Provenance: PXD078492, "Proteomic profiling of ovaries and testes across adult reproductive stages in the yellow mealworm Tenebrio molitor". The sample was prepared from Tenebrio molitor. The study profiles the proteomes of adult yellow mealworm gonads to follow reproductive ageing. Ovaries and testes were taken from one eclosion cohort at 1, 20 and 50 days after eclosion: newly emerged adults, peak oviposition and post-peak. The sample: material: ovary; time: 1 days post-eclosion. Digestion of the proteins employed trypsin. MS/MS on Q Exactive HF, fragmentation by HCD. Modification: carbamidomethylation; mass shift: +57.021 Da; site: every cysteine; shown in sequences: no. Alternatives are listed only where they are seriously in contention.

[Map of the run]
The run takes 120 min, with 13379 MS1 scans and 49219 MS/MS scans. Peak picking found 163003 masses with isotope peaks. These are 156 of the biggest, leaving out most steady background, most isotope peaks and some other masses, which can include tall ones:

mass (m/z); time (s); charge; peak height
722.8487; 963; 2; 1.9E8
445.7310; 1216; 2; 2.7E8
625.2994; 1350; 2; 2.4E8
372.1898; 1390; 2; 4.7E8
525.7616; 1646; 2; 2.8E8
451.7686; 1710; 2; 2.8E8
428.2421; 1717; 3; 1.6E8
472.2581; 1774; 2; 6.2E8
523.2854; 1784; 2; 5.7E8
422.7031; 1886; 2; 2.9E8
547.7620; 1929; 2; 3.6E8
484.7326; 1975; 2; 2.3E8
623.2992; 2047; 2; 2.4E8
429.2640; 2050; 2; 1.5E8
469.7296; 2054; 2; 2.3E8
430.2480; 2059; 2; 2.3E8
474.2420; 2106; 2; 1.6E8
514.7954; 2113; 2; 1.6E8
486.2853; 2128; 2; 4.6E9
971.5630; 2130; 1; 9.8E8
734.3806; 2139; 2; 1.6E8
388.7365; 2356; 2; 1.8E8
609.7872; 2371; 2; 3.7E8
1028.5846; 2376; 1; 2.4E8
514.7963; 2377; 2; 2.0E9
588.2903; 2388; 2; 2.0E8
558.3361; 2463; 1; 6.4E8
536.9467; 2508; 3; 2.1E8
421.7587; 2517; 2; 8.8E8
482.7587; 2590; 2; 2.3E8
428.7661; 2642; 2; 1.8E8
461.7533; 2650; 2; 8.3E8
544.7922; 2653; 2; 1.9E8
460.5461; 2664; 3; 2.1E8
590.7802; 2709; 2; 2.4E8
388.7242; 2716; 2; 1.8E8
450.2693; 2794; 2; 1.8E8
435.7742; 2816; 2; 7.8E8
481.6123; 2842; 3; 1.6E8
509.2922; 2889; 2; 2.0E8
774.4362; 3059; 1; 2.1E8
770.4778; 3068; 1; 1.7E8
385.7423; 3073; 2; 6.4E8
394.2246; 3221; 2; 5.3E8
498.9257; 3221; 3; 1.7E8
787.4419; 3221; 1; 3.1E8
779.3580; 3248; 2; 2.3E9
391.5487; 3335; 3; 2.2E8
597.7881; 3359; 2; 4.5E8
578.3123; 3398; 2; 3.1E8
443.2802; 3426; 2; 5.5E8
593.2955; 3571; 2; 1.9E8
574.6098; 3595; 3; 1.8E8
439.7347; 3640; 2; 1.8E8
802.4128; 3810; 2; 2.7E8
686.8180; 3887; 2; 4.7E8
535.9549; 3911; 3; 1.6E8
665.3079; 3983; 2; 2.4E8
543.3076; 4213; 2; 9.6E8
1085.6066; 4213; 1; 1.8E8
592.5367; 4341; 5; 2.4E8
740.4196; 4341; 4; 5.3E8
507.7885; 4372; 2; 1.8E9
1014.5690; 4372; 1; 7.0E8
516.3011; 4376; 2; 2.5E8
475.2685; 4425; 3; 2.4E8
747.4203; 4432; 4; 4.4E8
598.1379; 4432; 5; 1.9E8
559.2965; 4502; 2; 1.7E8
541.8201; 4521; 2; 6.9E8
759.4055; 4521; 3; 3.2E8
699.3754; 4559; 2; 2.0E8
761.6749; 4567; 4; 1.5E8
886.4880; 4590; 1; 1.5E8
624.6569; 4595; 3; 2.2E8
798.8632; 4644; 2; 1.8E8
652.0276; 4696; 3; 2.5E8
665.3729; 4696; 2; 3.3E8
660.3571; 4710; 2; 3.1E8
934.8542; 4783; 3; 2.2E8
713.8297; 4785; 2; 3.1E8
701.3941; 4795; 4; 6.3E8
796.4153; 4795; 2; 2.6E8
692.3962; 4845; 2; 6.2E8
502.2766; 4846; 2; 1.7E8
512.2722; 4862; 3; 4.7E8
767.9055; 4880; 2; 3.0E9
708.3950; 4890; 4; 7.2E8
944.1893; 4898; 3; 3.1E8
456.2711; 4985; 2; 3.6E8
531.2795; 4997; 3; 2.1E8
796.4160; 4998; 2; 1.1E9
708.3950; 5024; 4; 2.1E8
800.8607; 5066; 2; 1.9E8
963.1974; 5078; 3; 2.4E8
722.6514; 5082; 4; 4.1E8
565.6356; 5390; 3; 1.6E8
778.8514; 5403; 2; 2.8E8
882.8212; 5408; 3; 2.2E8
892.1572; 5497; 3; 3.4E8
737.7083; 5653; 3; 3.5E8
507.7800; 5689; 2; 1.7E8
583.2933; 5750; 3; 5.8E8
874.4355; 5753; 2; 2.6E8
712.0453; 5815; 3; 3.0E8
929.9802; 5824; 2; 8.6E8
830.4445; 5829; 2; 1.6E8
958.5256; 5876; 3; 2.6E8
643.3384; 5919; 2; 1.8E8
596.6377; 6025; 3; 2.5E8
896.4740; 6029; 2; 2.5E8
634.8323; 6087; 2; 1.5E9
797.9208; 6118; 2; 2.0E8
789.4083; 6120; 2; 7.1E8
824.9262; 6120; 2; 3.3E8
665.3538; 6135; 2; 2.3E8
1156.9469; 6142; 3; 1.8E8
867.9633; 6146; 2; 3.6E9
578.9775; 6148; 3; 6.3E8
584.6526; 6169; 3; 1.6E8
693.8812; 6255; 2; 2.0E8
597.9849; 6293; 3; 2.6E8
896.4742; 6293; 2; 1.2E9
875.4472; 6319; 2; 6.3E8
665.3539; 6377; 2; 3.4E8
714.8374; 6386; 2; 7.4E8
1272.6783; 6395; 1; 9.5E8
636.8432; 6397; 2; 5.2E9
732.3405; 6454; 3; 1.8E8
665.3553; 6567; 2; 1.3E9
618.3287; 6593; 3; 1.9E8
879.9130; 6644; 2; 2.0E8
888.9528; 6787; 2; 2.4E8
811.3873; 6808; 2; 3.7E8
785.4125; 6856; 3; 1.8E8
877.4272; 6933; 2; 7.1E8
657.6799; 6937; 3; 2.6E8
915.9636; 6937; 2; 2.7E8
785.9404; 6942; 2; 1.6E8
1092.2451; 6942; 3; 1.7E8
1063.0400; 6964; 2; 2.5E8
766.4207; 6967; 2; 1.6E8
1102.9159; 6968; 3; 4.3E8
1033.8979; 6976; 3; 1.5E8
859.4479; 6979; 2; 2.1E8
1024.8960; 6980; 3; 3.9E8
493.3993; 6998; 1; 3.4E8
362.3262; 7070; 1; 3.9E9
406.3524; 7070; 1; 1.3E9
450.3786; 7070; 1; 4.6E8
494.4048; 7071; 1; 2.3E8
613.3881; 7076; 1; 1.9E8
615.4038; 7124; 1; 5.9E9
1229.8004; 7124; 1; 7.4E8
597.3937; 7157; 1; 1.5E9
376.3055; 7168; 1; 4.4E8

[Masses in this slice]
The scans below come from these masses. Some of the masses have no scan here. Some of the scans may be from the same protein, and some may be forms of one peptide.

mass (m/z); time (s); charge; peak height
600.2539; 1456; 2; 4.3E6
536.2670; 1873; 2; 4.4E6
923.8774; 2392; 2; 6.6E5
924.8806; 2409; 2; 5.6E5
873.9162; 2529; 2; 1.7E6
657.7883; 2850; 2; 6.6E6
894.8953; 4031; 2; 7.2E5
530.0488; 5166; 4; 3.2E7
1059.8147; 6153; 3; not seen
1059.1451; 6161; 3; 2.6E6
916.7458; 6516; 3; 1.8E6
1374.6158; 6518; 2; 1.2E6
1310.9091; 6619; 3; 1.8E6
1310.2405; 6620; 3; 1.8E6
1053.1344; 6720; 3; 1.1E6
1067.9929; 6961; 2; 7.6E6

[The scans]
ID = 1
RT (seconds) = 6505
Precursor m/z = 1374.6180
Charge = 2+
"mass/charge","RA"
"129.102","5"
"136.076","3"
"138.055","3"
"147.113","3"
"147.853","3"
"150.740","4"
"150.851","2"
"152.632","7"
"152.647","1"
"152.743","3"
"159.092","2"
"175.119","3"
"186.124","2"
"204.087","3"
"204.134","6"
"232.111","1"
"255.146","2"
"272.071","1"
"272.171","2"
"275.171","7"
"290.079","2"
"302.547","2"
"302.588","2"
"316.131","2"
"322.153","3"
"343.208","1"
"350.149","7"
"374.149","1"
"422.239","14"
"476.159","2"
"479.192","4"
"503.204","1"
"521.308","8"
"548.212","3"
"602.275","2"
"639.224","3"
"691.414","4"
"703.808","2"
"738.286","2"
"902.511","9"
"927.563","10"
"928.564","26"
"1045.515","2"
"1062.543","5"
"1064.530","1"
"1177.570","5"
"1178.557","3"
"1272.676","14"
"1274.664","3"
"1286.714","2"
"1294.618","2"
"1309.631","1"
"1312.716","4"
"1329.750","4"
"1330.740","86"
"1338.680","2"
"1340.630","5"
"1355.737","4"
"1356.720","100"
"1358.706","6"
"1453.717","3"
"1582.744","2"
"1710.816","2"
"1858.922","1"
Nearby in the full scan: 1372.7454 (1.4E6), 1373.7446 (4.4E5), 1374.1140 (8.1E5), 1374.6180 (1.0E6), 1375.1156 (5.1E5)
Ranked matches: {"YWECVNGQQELYDCPNGLVFAGK isolated at M+1": "98%"}
Peaks accounted for: 129.102: y1-H2O; 136.076: Y immonium; 147.113: y1; 159.092: W immonium; 186.124: y2-H2O; 204.134: y2; 275.171: y3; 322.153: a2; 350.149: b2; 374.149: internal CVN; 422.239: y4; 476.159: internal WEC; 479.192: b3; 521.308: y5; 639.224: b4; 691.414: y7; 738.286: b5; 902.511: y9; 1045.515: y10-NH3; 1062.543: y10; 1177.570: y11; 1340.630: y12; 1453.717: y13; 1582.744: y14; 1710.816: y15

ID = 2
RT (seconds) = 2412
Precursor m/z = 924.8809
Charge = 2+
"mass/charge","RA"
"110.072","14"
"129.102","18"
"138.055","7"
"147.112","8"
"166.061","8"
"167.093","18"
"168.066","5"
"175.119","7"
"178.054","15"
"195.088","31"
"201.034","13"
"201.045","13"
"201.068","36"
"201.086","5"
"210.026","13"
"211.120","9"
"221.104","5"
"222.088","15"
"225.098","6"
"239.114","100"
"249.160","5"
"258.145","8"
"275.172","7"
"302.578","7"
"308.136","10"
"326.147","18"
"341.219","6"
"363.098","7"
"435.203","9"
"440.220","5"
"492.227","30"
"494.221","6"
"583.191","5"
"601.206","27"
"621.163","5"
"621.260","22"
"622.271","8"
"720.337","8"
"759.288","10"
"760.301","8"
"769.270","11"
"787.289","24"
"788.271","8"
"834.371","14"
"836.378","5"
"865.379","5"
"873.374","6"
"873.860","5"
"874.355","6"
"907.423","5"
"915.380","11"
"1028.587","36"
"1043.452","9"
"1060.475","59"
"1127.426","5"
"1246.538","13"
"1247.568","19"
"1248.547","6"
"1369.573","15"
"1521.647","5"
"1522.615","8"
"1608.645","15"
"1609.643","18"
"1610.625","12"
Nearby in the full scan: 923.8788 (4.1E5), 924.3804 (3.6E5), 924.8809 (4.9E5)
Ranked matches: {"THSCDWPENVEGCQK isolated at M+2": "99%"}
Peaks accounted for: 110.072: H immonium; 129.102: y1-H2O; 147.112: y1; 211.120: a2; 221.104: b2-H2O; 225.098: internal HS; 239.114: b2; 258.145: y2-NH3; 275.172: y2; 308.136: b3-H2O; 326.147: b3; 363.098: internal SCD; 435.203: y3; 492.227: y4; 583.191: b5-H2O; 601.206: b5; 621.260: y5; 720.337: y6; 759.288: a6; 769.270: b6-H2O; 787.289: b6; 834.371: y7; 1043.452: y9-NH3; 1060.475: y9; 1127.426: b9; 1608.645: y13; 1609.643: y13 isotope

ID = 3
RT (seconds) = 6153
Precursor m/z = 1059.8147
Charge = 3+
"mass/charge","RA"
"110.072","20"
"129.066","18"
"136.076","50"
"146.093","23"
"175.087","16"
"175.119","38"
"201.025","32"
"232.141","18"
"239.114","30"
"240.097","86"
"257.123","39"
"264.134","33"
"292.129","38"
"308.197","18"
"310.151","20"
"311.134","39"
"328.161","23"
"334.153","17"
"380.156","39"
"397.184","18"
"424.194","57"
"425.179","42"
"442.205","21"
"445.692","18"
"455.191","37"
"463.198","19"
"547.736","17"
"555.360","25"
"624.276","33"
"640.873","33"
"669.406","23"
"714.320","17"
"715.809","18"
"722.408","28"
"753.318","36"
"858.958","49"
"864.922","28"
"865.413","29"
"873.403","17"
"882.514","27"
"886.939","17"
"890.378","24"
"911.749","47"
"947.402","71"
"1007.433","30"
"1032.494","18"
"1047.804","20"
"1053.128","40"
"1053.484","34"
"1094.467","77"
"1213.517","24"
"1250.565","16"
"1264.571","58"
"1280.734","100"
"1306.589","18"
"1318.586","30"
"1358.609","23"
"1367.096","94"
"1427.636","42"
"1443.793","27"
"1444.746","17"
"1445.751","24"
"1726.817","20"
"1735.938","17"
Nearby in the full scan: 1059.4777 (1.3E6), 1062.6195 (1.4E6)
Ranked matches: {"QQANPPIGTEHCDWLYGIFGHETSCTR isolated at M+3": "99%"}
Peaks accounted for: 110.072: H immonium; 136.076: Y immonium; 175.119: y1; 239.114: b2-H2O; 240.097: b2-NH3; 257.123: b2; 308.197: internal PPI; 310.151: b3-H2O; 311.134: b3-NH3; 328.161: b3; 424.194: b4-H2O; 425.179: b4-NH3; 442.205: b4; 445.692: y7++; 455.191: internal HETS; 547.736: y9++; 624.276: y5; 714.320: y12++; 715.809: b13-H2O++; 753.318: y6; 890.378: y7; 947.402: y8; 1053.128: precursor-NH3+++; 1094.467: y9; 1213.517: y20++; 1264.571: y11; 1318.586: y22++; 1358.609: y23-NH3++; 1427.636: y12

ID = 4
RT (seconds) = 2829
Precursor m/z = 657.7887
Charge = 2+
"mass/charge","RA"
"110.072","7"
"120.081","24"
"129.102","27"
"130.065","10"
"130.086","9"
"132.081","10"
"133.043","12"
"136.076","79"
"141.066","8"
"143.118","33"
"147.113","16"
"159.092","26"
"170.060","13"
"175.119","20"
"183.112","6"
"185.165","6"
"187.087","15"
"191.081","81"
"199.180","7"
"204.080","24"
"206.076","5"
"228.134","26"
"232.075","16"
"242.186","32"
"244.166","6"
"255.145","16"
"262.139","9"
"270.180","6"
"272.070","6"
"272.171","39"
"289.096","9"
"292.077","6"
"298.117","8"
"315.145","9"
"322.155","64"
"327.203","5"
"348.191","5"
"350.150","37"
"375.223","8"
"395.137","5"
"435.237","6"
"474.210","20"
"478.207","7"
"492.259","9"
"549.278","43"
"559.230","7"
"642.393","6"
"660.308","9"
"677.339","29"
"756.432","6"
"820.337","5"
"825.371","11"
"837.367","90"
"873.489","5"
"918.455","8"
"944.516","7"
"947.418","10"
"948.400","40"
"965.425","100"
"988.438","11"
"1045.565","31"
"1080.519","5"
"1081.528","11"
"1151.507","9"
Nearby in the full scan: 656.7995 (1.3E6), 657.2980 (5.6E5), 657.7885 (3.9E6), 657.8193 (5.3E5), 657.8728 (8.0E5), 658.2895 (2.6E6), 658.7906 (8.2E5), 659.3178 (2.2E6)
Ranked matches: {"YWQCQGGYPR": "99%"}
Peaks accounted for: 133.043: C(cam) immonium; 136.076: Y immonium; 159.092: W immonium; 175.119: y1; 255.145: y2-NH3; 272.171: y2; 289.096: internal QC; 315.145: internal WQ; 322.155: a2; 350.150: b2; 435.237: y3; 478.207: b3; 492.259: y4; 549.278: y5; 660.308: y6-NH3; 677.339: y6; 820.337: y7-NH3; 837.367: y7; 948.400: y8-NH3; 965.425: y8; 1151.507: y9

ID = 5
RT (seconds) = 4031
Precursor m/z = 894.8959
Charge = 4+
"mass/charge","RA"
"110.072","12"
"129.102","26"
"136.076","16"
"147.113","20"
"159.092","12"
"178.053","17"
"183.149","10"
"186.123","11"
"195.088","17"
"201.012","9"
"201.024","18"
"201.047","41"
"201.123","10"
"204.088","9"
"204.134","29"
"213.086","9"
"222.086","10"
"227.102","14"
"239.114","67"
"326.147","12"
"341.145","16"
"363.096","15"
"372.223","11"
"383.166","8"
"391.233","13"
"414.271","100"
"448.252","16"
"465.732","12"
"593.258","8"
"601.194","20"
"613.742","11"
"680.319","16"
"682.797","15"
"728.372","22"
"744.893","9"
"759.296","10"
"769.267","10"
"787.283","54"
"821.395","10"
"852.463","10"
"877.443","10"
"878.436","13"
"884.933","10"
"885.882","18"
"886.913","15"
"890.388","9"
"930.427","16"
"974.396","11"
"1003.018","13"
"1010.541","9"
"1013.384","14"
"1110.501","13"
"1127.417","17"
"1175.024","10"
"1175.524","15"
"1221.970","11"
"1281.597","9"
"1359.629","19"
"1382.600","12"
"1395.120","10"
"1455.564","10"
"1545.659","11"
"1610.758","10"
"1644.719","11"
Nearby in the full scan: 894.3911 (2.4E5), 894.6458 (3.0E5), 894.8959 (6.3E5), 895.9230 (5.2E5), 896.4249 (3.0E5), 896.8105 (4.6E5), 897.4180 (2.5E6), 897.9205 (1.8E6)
Ranked matches: {"THSCDWPENVEGCQKHPLCNDDPNGNVPLGK isolated at M+2": "90%"}
Peaks accounted for: 110.072: H immonium; 129.102: y1-H2O; 147.113: y1; 159.092: W immonium; 186.123: y2-H2O; 204.134: y2; 213.086: internal DP; 227.102: internal PE; 239.114: b2; 326.147: b3; 341.145: internal PEN; 363.096: internal SCD; 383.166: internal PNGN; 414.271: y4; 448.252: y9++; 601.194: b5; 613.742: b10++; 769.267: b6-H2O; 787.283: b6; 974.396: b16-H2O++; 1010.541: y10; 1013.384: b8; 1110.501: y20++; 1127.417: b9; 1175.024: y21++; 1175.524: y21++ isotope; 1281.597: y23++; 1382.600: y13-NH3

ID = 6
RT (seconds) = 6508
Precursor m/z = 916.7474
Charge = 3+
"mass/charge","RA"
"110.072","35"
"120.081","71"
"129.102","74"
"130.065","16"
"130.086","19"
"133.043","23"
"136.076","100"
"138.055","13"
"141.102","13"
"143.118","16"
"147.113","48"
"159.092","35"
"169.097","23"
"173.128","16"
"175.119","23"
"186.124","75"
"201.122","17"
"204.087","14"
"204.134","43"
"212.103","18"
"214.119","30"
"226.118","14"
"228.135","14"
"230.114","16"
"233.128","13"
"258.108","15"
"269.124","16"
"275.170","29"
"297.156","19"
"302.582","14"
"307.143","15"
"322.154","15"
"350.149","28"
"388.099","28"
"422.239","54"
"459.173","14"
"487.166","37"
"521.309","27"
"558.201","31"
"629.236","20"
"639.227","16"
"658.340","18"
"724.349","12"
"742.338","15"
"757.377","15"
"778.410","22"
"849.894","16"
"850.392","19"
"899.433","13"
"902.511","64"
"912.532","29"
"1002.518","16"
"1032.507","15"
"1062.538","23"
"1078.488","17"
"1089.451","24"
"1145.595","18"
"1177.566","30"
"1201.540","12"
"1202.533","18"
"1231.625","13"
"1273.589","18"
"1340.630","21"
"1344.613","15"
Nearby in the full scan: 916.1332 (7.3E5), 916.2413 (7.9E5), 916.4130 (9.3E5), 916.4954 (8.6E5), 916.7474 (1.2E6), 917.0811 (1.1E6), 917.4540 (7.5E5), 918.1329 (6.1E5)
Ranked matches: {"YWECVNGQQELYDCPNGLVFAGK isolated at M+1": "95%"}
Peaks accounted for: 120.081: F immonium; 129.102: y1-H2O; 130.086: y1-NH3; 133.043: C(cam) immonium; 136.076: Y immonium; 147.113: y1; 159.092: W immonium; 186.124: y2-H2O; 204.134: y2; 269.124: internal PNG; 275.170: y3; 322.154: a2; 350.149: b2; 422.239: y4; 521.309: y5; 639.227: b4; 902.511: y9; 1062.538: y10; 1177.566: y11; 1340.630: y12

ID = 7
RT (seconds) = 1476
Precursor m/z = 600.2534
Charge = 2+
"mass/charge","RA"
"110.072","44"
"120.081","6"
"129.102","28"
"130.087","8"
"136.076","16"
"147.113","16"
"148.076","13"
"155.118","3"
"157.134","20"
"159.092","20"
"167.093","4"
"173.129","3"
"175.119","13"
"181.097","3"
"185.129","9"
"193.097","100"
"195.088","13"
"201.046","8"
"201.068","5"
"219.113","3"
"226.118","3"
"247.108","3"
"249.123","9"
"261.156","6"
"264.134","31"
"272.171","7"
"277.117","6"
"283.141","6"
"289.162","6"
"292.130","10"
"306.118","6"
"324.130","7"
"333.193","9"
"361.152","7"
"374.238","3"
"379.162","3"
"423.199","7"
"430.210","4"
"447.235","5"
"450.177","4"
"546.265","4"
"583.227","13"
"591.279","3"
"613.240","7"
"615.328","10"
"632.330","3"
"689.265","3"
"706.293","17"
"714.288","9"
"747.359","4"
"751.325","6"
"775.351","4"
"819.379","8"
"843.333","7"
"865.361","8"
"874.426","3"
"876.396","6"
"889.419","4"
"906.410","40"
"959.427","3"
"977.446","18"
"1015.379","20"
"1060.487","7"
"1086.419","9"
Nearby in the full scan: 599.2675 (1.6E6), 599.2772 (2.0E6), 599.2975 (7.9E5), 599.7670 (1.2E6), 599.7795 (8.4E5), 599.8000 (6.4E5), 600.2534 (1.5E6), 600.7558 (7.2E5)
Ranked matches: {"LAGDETYCDR": "99%"}
Peaks accounted for: 136.076: Y immonium; 157.134: a2; 175.119: y1; 185.129: b2; 450.177: y3; 613.240: y4; 714.288: y5; 843.333: y6; 1015.379: y8; 1086.419: y9

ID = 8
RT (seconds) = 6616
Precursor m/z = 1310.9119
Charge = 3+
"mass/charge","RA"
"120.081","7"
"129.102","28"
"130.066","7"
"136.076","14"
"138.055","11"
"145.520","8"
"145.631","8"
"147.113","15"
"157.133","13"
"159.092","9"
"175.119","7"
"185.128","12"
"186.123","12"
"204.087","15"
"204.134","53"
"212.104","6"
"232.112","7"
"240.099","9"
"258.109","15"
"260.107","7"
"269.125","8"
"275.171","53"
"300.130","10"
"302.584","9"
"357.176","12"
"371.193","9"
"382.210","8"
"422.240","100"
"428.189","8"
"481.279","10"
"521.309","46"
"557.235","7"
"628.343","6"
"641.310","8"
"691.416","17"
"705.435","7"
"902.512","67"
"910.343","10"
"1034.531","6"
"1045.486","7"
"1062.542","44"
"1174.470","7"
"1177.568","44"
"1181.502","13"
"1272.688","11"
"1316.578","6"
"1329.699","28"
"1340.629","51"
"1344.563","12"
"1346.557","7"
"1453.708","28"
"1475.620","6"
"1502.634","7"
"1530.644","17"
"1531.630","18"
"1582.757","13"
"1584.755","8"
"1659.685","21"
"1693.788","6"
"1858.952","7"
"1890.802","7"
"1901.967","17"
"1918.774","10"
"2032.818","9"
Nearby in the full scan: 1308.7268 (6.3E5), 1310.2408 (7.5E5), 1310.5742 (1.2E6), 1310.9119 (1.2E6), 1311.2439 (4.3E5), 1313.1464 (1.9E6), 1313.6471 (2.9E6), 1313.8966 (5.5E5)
Ranked matches: {"LAGDETYCDRYWECVNGQQELYDCPNGLVFAGK isolated at M+3": "98%"}
Peaks accounted for: 120.081: F immonium; 129.102: y1-H2O; 136.076: Y immonium; 147.113: y1; 157.133: a2; 159.092: W immonium; 185.128: b2; 186.123: y2-H2O; 204.134: y2; 212.104: internal PN; 232.112: internal CV-CO; 240.099: internal QE-H2O; 258.109: internal QE; 260.107: internal CV; 269.125: internal PNG; 275.171: y3; 300.130: internal NGQ; 357.176: b4; 371.193: internal QEL; 382.210: internal PNGL; 422.240: y4; 428.189: internal NGQQ; 481.279: internal PNGLV; 521.309: y5; 628.343: internal PNGLVF; 691.416: y7; 902.512: y9; 1062.542: y10; 1177.568: y11; 1181.502: b10; 1340.629: y12; 1344.563: b11; 1453.708: y13; 1502.634: a12; 1530.644: b12; 1582.757: y14; 1659.685: b13; 1693.788: y15-NH3; 1918.774: b15; 2032.818: b16

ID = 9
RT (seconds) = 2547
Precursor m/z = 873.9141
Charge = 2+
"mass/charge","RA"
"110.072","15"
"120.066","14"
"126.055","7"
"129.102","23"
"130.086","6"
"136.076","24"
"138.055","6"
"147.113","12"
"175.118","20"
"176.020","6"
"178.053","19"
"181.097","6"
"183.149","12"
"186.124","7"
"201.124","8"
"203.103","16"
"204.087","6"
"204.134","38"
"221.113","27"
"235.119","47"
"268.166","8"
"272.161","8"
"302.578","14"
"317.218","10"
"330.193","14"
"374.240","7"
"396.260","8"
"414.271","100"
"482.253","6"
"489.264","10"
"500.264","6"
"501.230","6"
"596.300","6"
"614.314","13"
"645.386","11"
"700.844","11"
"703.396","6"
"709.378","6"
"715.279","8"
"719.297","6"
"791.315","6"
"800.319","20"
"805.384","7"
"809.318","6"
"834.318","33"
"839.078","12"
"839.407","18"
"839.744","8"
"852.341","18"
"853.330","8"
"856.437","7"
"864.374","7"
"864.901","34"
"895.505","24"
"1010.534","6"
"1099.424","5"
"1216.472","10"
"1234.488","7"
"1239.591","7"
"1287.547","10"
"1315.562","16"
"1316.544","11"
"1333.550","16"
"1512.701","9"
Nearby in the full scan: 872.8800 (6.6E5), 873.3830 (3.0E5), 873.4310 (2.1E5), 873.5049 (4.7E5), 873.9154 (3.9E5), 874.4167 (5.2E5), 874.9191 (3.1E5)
Ranked matches: {"HPLCNDDPNGNVPLGK": "99%"}
Peaks accounted for: 110.072: H immonium; 129.102: y1-H2O; 130.086: y1-NH3; 147.113: y1; 186.124: y2-H2O; 204.134: y2; 235.119: b2; 268.166: internal PLG; 317.218: y3; 330.193: b3-H2O; 396.260: y4-H2O; 414.271: y4; 719.297: b6-H2O; 805.384: y15++; 834.318: b7-H2O; 852.341: b7; 864.901: precursor-H2O++; 895.505: y9; 1010.534: y10; 1216.472: b11-H2O; 1234.488: b11; 1239.591: y12; 1315.562: b12-H2O; 1316.544: b12-NH3; 1333.550: b12; 1512.701: y14

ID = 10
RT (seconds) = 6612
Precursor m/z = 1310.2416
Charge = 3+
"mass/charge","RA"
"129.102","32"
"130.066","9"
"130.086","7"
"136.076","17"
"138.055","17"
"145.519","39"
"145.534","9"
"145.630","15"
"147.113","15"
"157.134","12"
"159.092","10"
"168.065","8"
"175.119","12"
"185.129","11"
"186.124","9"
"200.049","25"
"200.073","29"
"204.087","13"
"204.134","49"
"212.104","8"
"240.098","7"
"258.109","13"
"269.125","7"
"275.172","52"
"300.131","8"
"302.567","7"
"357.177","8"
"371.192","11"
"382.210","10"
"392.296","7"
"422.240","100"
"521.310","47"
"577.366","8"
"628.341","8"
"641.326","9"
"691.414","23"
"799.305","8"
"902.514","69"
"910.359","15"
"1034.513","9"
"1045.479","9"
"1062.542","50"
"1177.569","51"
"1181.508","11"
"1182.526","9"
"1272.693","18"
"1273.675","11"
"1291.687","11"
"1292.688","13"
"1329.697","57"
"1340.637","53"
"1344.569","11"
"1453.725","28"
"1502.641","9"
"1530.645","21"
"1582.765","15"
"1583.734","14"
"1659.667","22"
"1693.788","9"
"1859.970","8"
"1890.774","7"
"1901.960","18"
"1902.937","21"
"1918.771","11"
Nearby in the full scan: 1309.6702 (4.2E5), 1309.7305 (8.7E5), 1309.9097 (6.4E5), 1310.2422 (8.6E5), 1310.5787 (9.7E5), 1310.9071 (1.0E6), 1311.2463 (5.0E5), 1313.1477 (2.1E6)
Ranked matches: {"LAGDETYCDRYWECVNGQQELYDCPNGLVFAGK isolated at M+1": "95%", "LAGDETYCDRYWECVN[+0.9840]GQQELYDCPNGLVFAGK": "5%"}
Either deamidation, or the instrument picked a heavier isotope.
Fragments explained for the first candidate: 129.102: y1-H2O; 130.086: y1-NH3; 136.076: Y immonium; 147.113: y1; 157.134: a2; 159.092: W immonium; 185.129: b2; 186.124: y2-H2O; 204.134: y2; 212.104: internal PN; 240.098: internal QE-H2O; 258.109: internal QE; 269.125: internal PNG; 275.172: y3; 300.131: internal NGQ; 357.177: b4; 371.192: internal QEL; 382.210: internal PNGL; 422.240: y4; 521.310: y5; 691.414: y7; 902.514: y9; 910.359: b8; 1062.542: y10; 1177.569: y11; 1181.508: b10; 1340.637: y12; 1344.569: b11; 1453.725: y13; 1502.641: a12; 1530.645: b12; 1582.765: y14; 1659.667: b13; 1693.788: y15-NH3; 1890.774: a15; 1918.771: b15

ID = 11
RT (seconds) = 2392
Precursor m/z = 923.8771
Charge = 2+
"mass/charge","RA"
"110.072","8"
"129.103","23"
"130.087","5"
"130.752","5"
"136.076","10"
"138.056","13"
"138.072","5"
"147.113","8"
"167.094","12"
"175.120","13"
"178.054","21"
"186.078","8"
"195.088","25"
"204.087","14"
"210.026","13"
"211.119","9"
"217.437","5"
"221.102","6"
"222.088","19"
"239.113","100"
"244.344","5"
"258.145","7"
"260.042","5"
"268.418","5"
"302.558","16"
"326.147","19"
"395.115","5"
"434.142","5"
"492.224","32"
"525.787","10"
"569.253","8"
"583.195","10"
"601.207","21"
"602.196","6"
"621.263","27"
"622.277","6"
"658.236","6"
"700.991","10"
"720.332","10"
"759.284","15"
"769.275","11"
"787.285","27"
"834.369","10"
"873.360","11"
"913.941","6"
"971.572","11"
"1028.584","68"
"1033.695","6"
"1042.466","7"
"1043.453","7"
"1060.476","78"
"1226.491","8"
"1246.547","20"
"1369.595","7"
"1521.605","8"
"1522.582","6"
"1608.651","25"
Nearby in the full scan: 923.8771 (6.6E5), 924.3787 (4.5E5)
Ranked matches: {"THSCDWPENVEGCQK": "99%"}
Peaks accounted for: 110.072: H immonium; 129.103: y1-H2O; 130.087: y1-NH3; 147.113: y1; 211.119: a2; 221.102: b2-H2O; 239.113: b2; 258.145: y2-NH3; 326.147: b3; 492.224: y4; 569.253: internal PENVE; 583.195: b5-H2O; 601.207: b5; 621.263: y5; 720.332: y6; 759.284: a6; 769.275: b6-H2O; 787.285: b6; 834.369: y7; 873.360: y14++; 1042.466: y9-H2O; 1043.453: y9-NH3; 1060.476: y9; 1226.491: b10; 1246.547: y10; 1521.605: y12; 1608.651: y13

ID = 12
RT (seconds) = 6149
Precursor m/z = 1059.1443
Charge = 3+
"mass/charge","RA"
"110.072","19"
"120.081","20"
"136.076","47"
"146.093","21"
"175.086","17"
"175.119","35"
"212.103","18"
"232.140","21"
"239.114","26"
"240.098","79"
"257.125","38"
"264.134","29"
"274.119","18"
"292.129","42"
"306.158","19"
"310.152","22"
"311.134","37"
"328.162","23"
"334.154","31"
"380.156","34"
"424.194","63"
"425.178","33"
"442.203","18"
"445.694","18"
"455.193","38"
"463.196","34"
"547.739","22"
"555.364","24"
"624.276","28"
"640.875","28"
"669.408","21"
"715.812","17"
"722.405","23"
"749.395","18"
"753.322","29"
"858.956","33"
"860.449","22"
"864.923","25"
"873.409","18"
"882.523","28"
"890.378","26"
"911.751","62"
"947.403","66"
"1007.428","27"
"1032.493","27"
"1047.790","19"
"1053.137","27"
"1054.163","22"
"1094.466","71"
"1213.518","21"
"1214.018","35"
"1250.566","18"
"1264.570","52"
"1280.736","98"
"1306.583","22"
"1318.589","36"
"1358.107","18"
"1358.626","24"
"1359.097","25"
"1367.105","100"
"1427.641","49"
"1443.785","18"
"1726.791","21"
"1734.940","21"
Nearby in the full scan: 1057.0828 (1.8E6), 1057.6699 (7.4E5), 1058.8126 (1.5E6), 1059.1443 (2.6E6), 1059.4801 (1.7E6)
Ranked matches: {"QQANPPIGTEHCDWLYGIFGHETSCTR isolated at M+1": "99%"}
Peaks accounted for: 110.072: H immonium; 120.081: F immonium; 136.076: Y immonium; 175.119: y1; 212.103: internal NP; 239.114: b2-H2O; 240.098: b2-NH3; 257.125: b2; 310.152: b3-H2O; 311.134: b3-NH3; 328.162: b3; 424.194: b4-H2O; 425.178: b4-NH3; 442.203: b4; 445.694: y7++; 547.739: y9++; 624.276: y5; 715.812: b13-H2O++; 749.395: b7; 753.322: y6; 890.378: y7; 947.403: y8; 1053.137: precursor-NH3+++; 1094.466: y9; 1213.518: y20++; 1214.018: y20++ isotope; 1264.570: y11; 1318.589: y22++; 1358.107: y23-H2O++; 1367.105: y23++; 1427.641: y12; 1726.791: y14

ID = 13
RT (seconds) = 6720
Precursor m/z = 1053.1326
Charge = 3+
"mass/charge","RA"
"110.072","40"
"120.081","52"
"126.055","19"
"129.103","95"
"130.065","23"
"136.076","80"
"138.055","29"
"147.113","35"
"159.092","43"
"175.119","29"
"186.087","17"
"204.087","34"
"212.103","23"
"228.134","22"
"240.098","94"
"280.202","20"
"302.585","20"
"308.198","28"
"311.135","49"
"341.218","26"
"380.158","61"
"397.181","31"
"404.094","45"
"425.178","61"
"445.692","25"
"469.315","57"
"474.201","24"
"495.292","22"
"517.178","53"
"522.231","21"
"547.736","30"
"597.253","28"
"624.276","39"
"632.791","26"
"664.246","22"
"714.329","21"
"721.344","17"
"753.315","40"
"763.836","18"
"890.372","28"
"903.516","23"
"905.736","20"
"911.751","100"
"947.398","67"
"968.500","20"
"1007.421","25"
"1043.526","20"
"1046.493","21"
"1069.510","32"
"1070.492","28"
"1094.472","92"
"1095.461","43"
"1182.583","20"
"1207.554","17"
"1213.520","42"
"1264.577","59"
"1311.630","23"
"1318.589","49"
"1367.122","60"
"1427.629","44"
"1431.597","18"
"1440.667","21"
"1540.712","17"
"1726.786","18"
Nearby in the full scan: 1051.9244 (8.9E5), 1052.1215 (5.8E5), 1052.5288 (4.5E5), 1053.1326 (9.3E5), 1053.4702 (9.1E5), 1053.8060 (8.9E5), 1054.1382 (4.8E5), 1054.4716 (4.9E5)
Ranked matches: {"[-17.0265]-QQANPPIGTEHCDWLYGIFGHETSCTR": "99%"}
Peaks accounted for: 110.072: H immonium; 120.081: F immonium; 136.076: Y immonium; 159.092: W immonium; 175.119: y1; 186.087: internal AN; 212.103: a2; 240.098: b2; 308.198: internal PPI; 311.135: b3; 397.181: a4; 425.178: b4; 445.692: y7++; 474.201: y8++; 522.231: b5; 547.736: y9++; 624.276: y5; 632.791: y11++; 714.329: y12++; 753.315: y6; 890.372: y7; 947.398: y8; 1094.472: y9; 1207.554: y10; 1213.520: y20++; 1264.577: y11; 1318.589: y22++; 1367.122: y23++; 1427.629: y12; 1431.597: b13; 1540.712: y13; 1726.786: y14

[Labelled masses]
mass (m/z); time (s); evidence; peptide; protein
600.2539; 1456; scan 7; LAGDETYCDR; Chitin-binding type-2 domain-containing protein (A0A8J6HF20)
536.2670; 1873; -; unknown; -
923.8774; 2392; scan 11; THSCDWPENVEGCQK; Chitin-binding type-2 domain-containing protein (A0A8J6HF20)
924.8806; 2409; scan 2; THSCDWPENVEGCQK isolated at M+2; Chitin-binding type-2 domain-containing protein (A0A8J6HF20)
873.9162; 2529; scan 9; HPLCNDDPNGNVPLGK; Chitin-binding type-2 domain-containing protein (A0A8J6HF20)
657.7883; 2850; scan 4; YWQCQGGYPR; Chitin-binding type-2 domain-containing protein (A0A8J6HF20)
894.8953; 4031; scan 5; THSCDWPENVEGCQKHPLCNDDPNGNVPLGK isolated at M+2; Chitin-binding type-2 domain-containing protein (A0A8J6HF20)
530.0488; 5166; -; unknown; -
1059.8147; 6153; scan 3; QQANPPIGTEHCDWLYGIFGHETSCTR isolated at M+3; Chitin-binding type-2 domain-containing protein (A0A8J6HF20)
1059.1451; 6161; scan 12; QQANPPIGTEHCDWLYGIFGHETSCTR isolated at M+1; Chitin-binding type-2 domain-containing protein (A0A8J6HF20)
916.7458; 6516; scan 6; YWECVNGQQELYDCPNGLVFAGK isolated at M+1; Chitin-binding type-2 domain-containing protein (A0A8J6HF20)
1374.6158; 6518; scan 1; YWECVNGQQELYDCPNGLVFAGK isolated at M+1; Chitin-binding type-2 domain-containing protein (A0A8J6HF20)
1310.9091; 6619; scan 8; LAGDETYCDRYWECVNGQQELYDCPNGLVFAGK isolated at M+3; Chitin-binding type-2 domain-containing protein (A0A8J6HF20)
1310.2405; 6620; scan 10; LAGDETYCDRYWECVNGQQELYDCPNGLVFAGK isolated at M+1; Chitin-binding type-2 domain-containing protein (A0A8J6HF20)
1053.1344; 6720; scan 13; [-17.0265]-QQANPPIGTEHCDWLYGIFGHETSCTR; Chitin-binding type-2 domain-containing protein (A0A8J6HF20)
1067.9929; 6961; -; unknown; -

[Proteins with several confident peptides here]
- Scans 1, 2, 3, 4, 5, 6, 7, 8, 9, 10, 11, 12 and 13: 8 peptides of Chitin-binding type-2 domain-containing protein (GEV33_009851, A0A8J6HF20). These scans cover residues 208-240, 261-287, 311-341 and 346-355 of its 427 residues.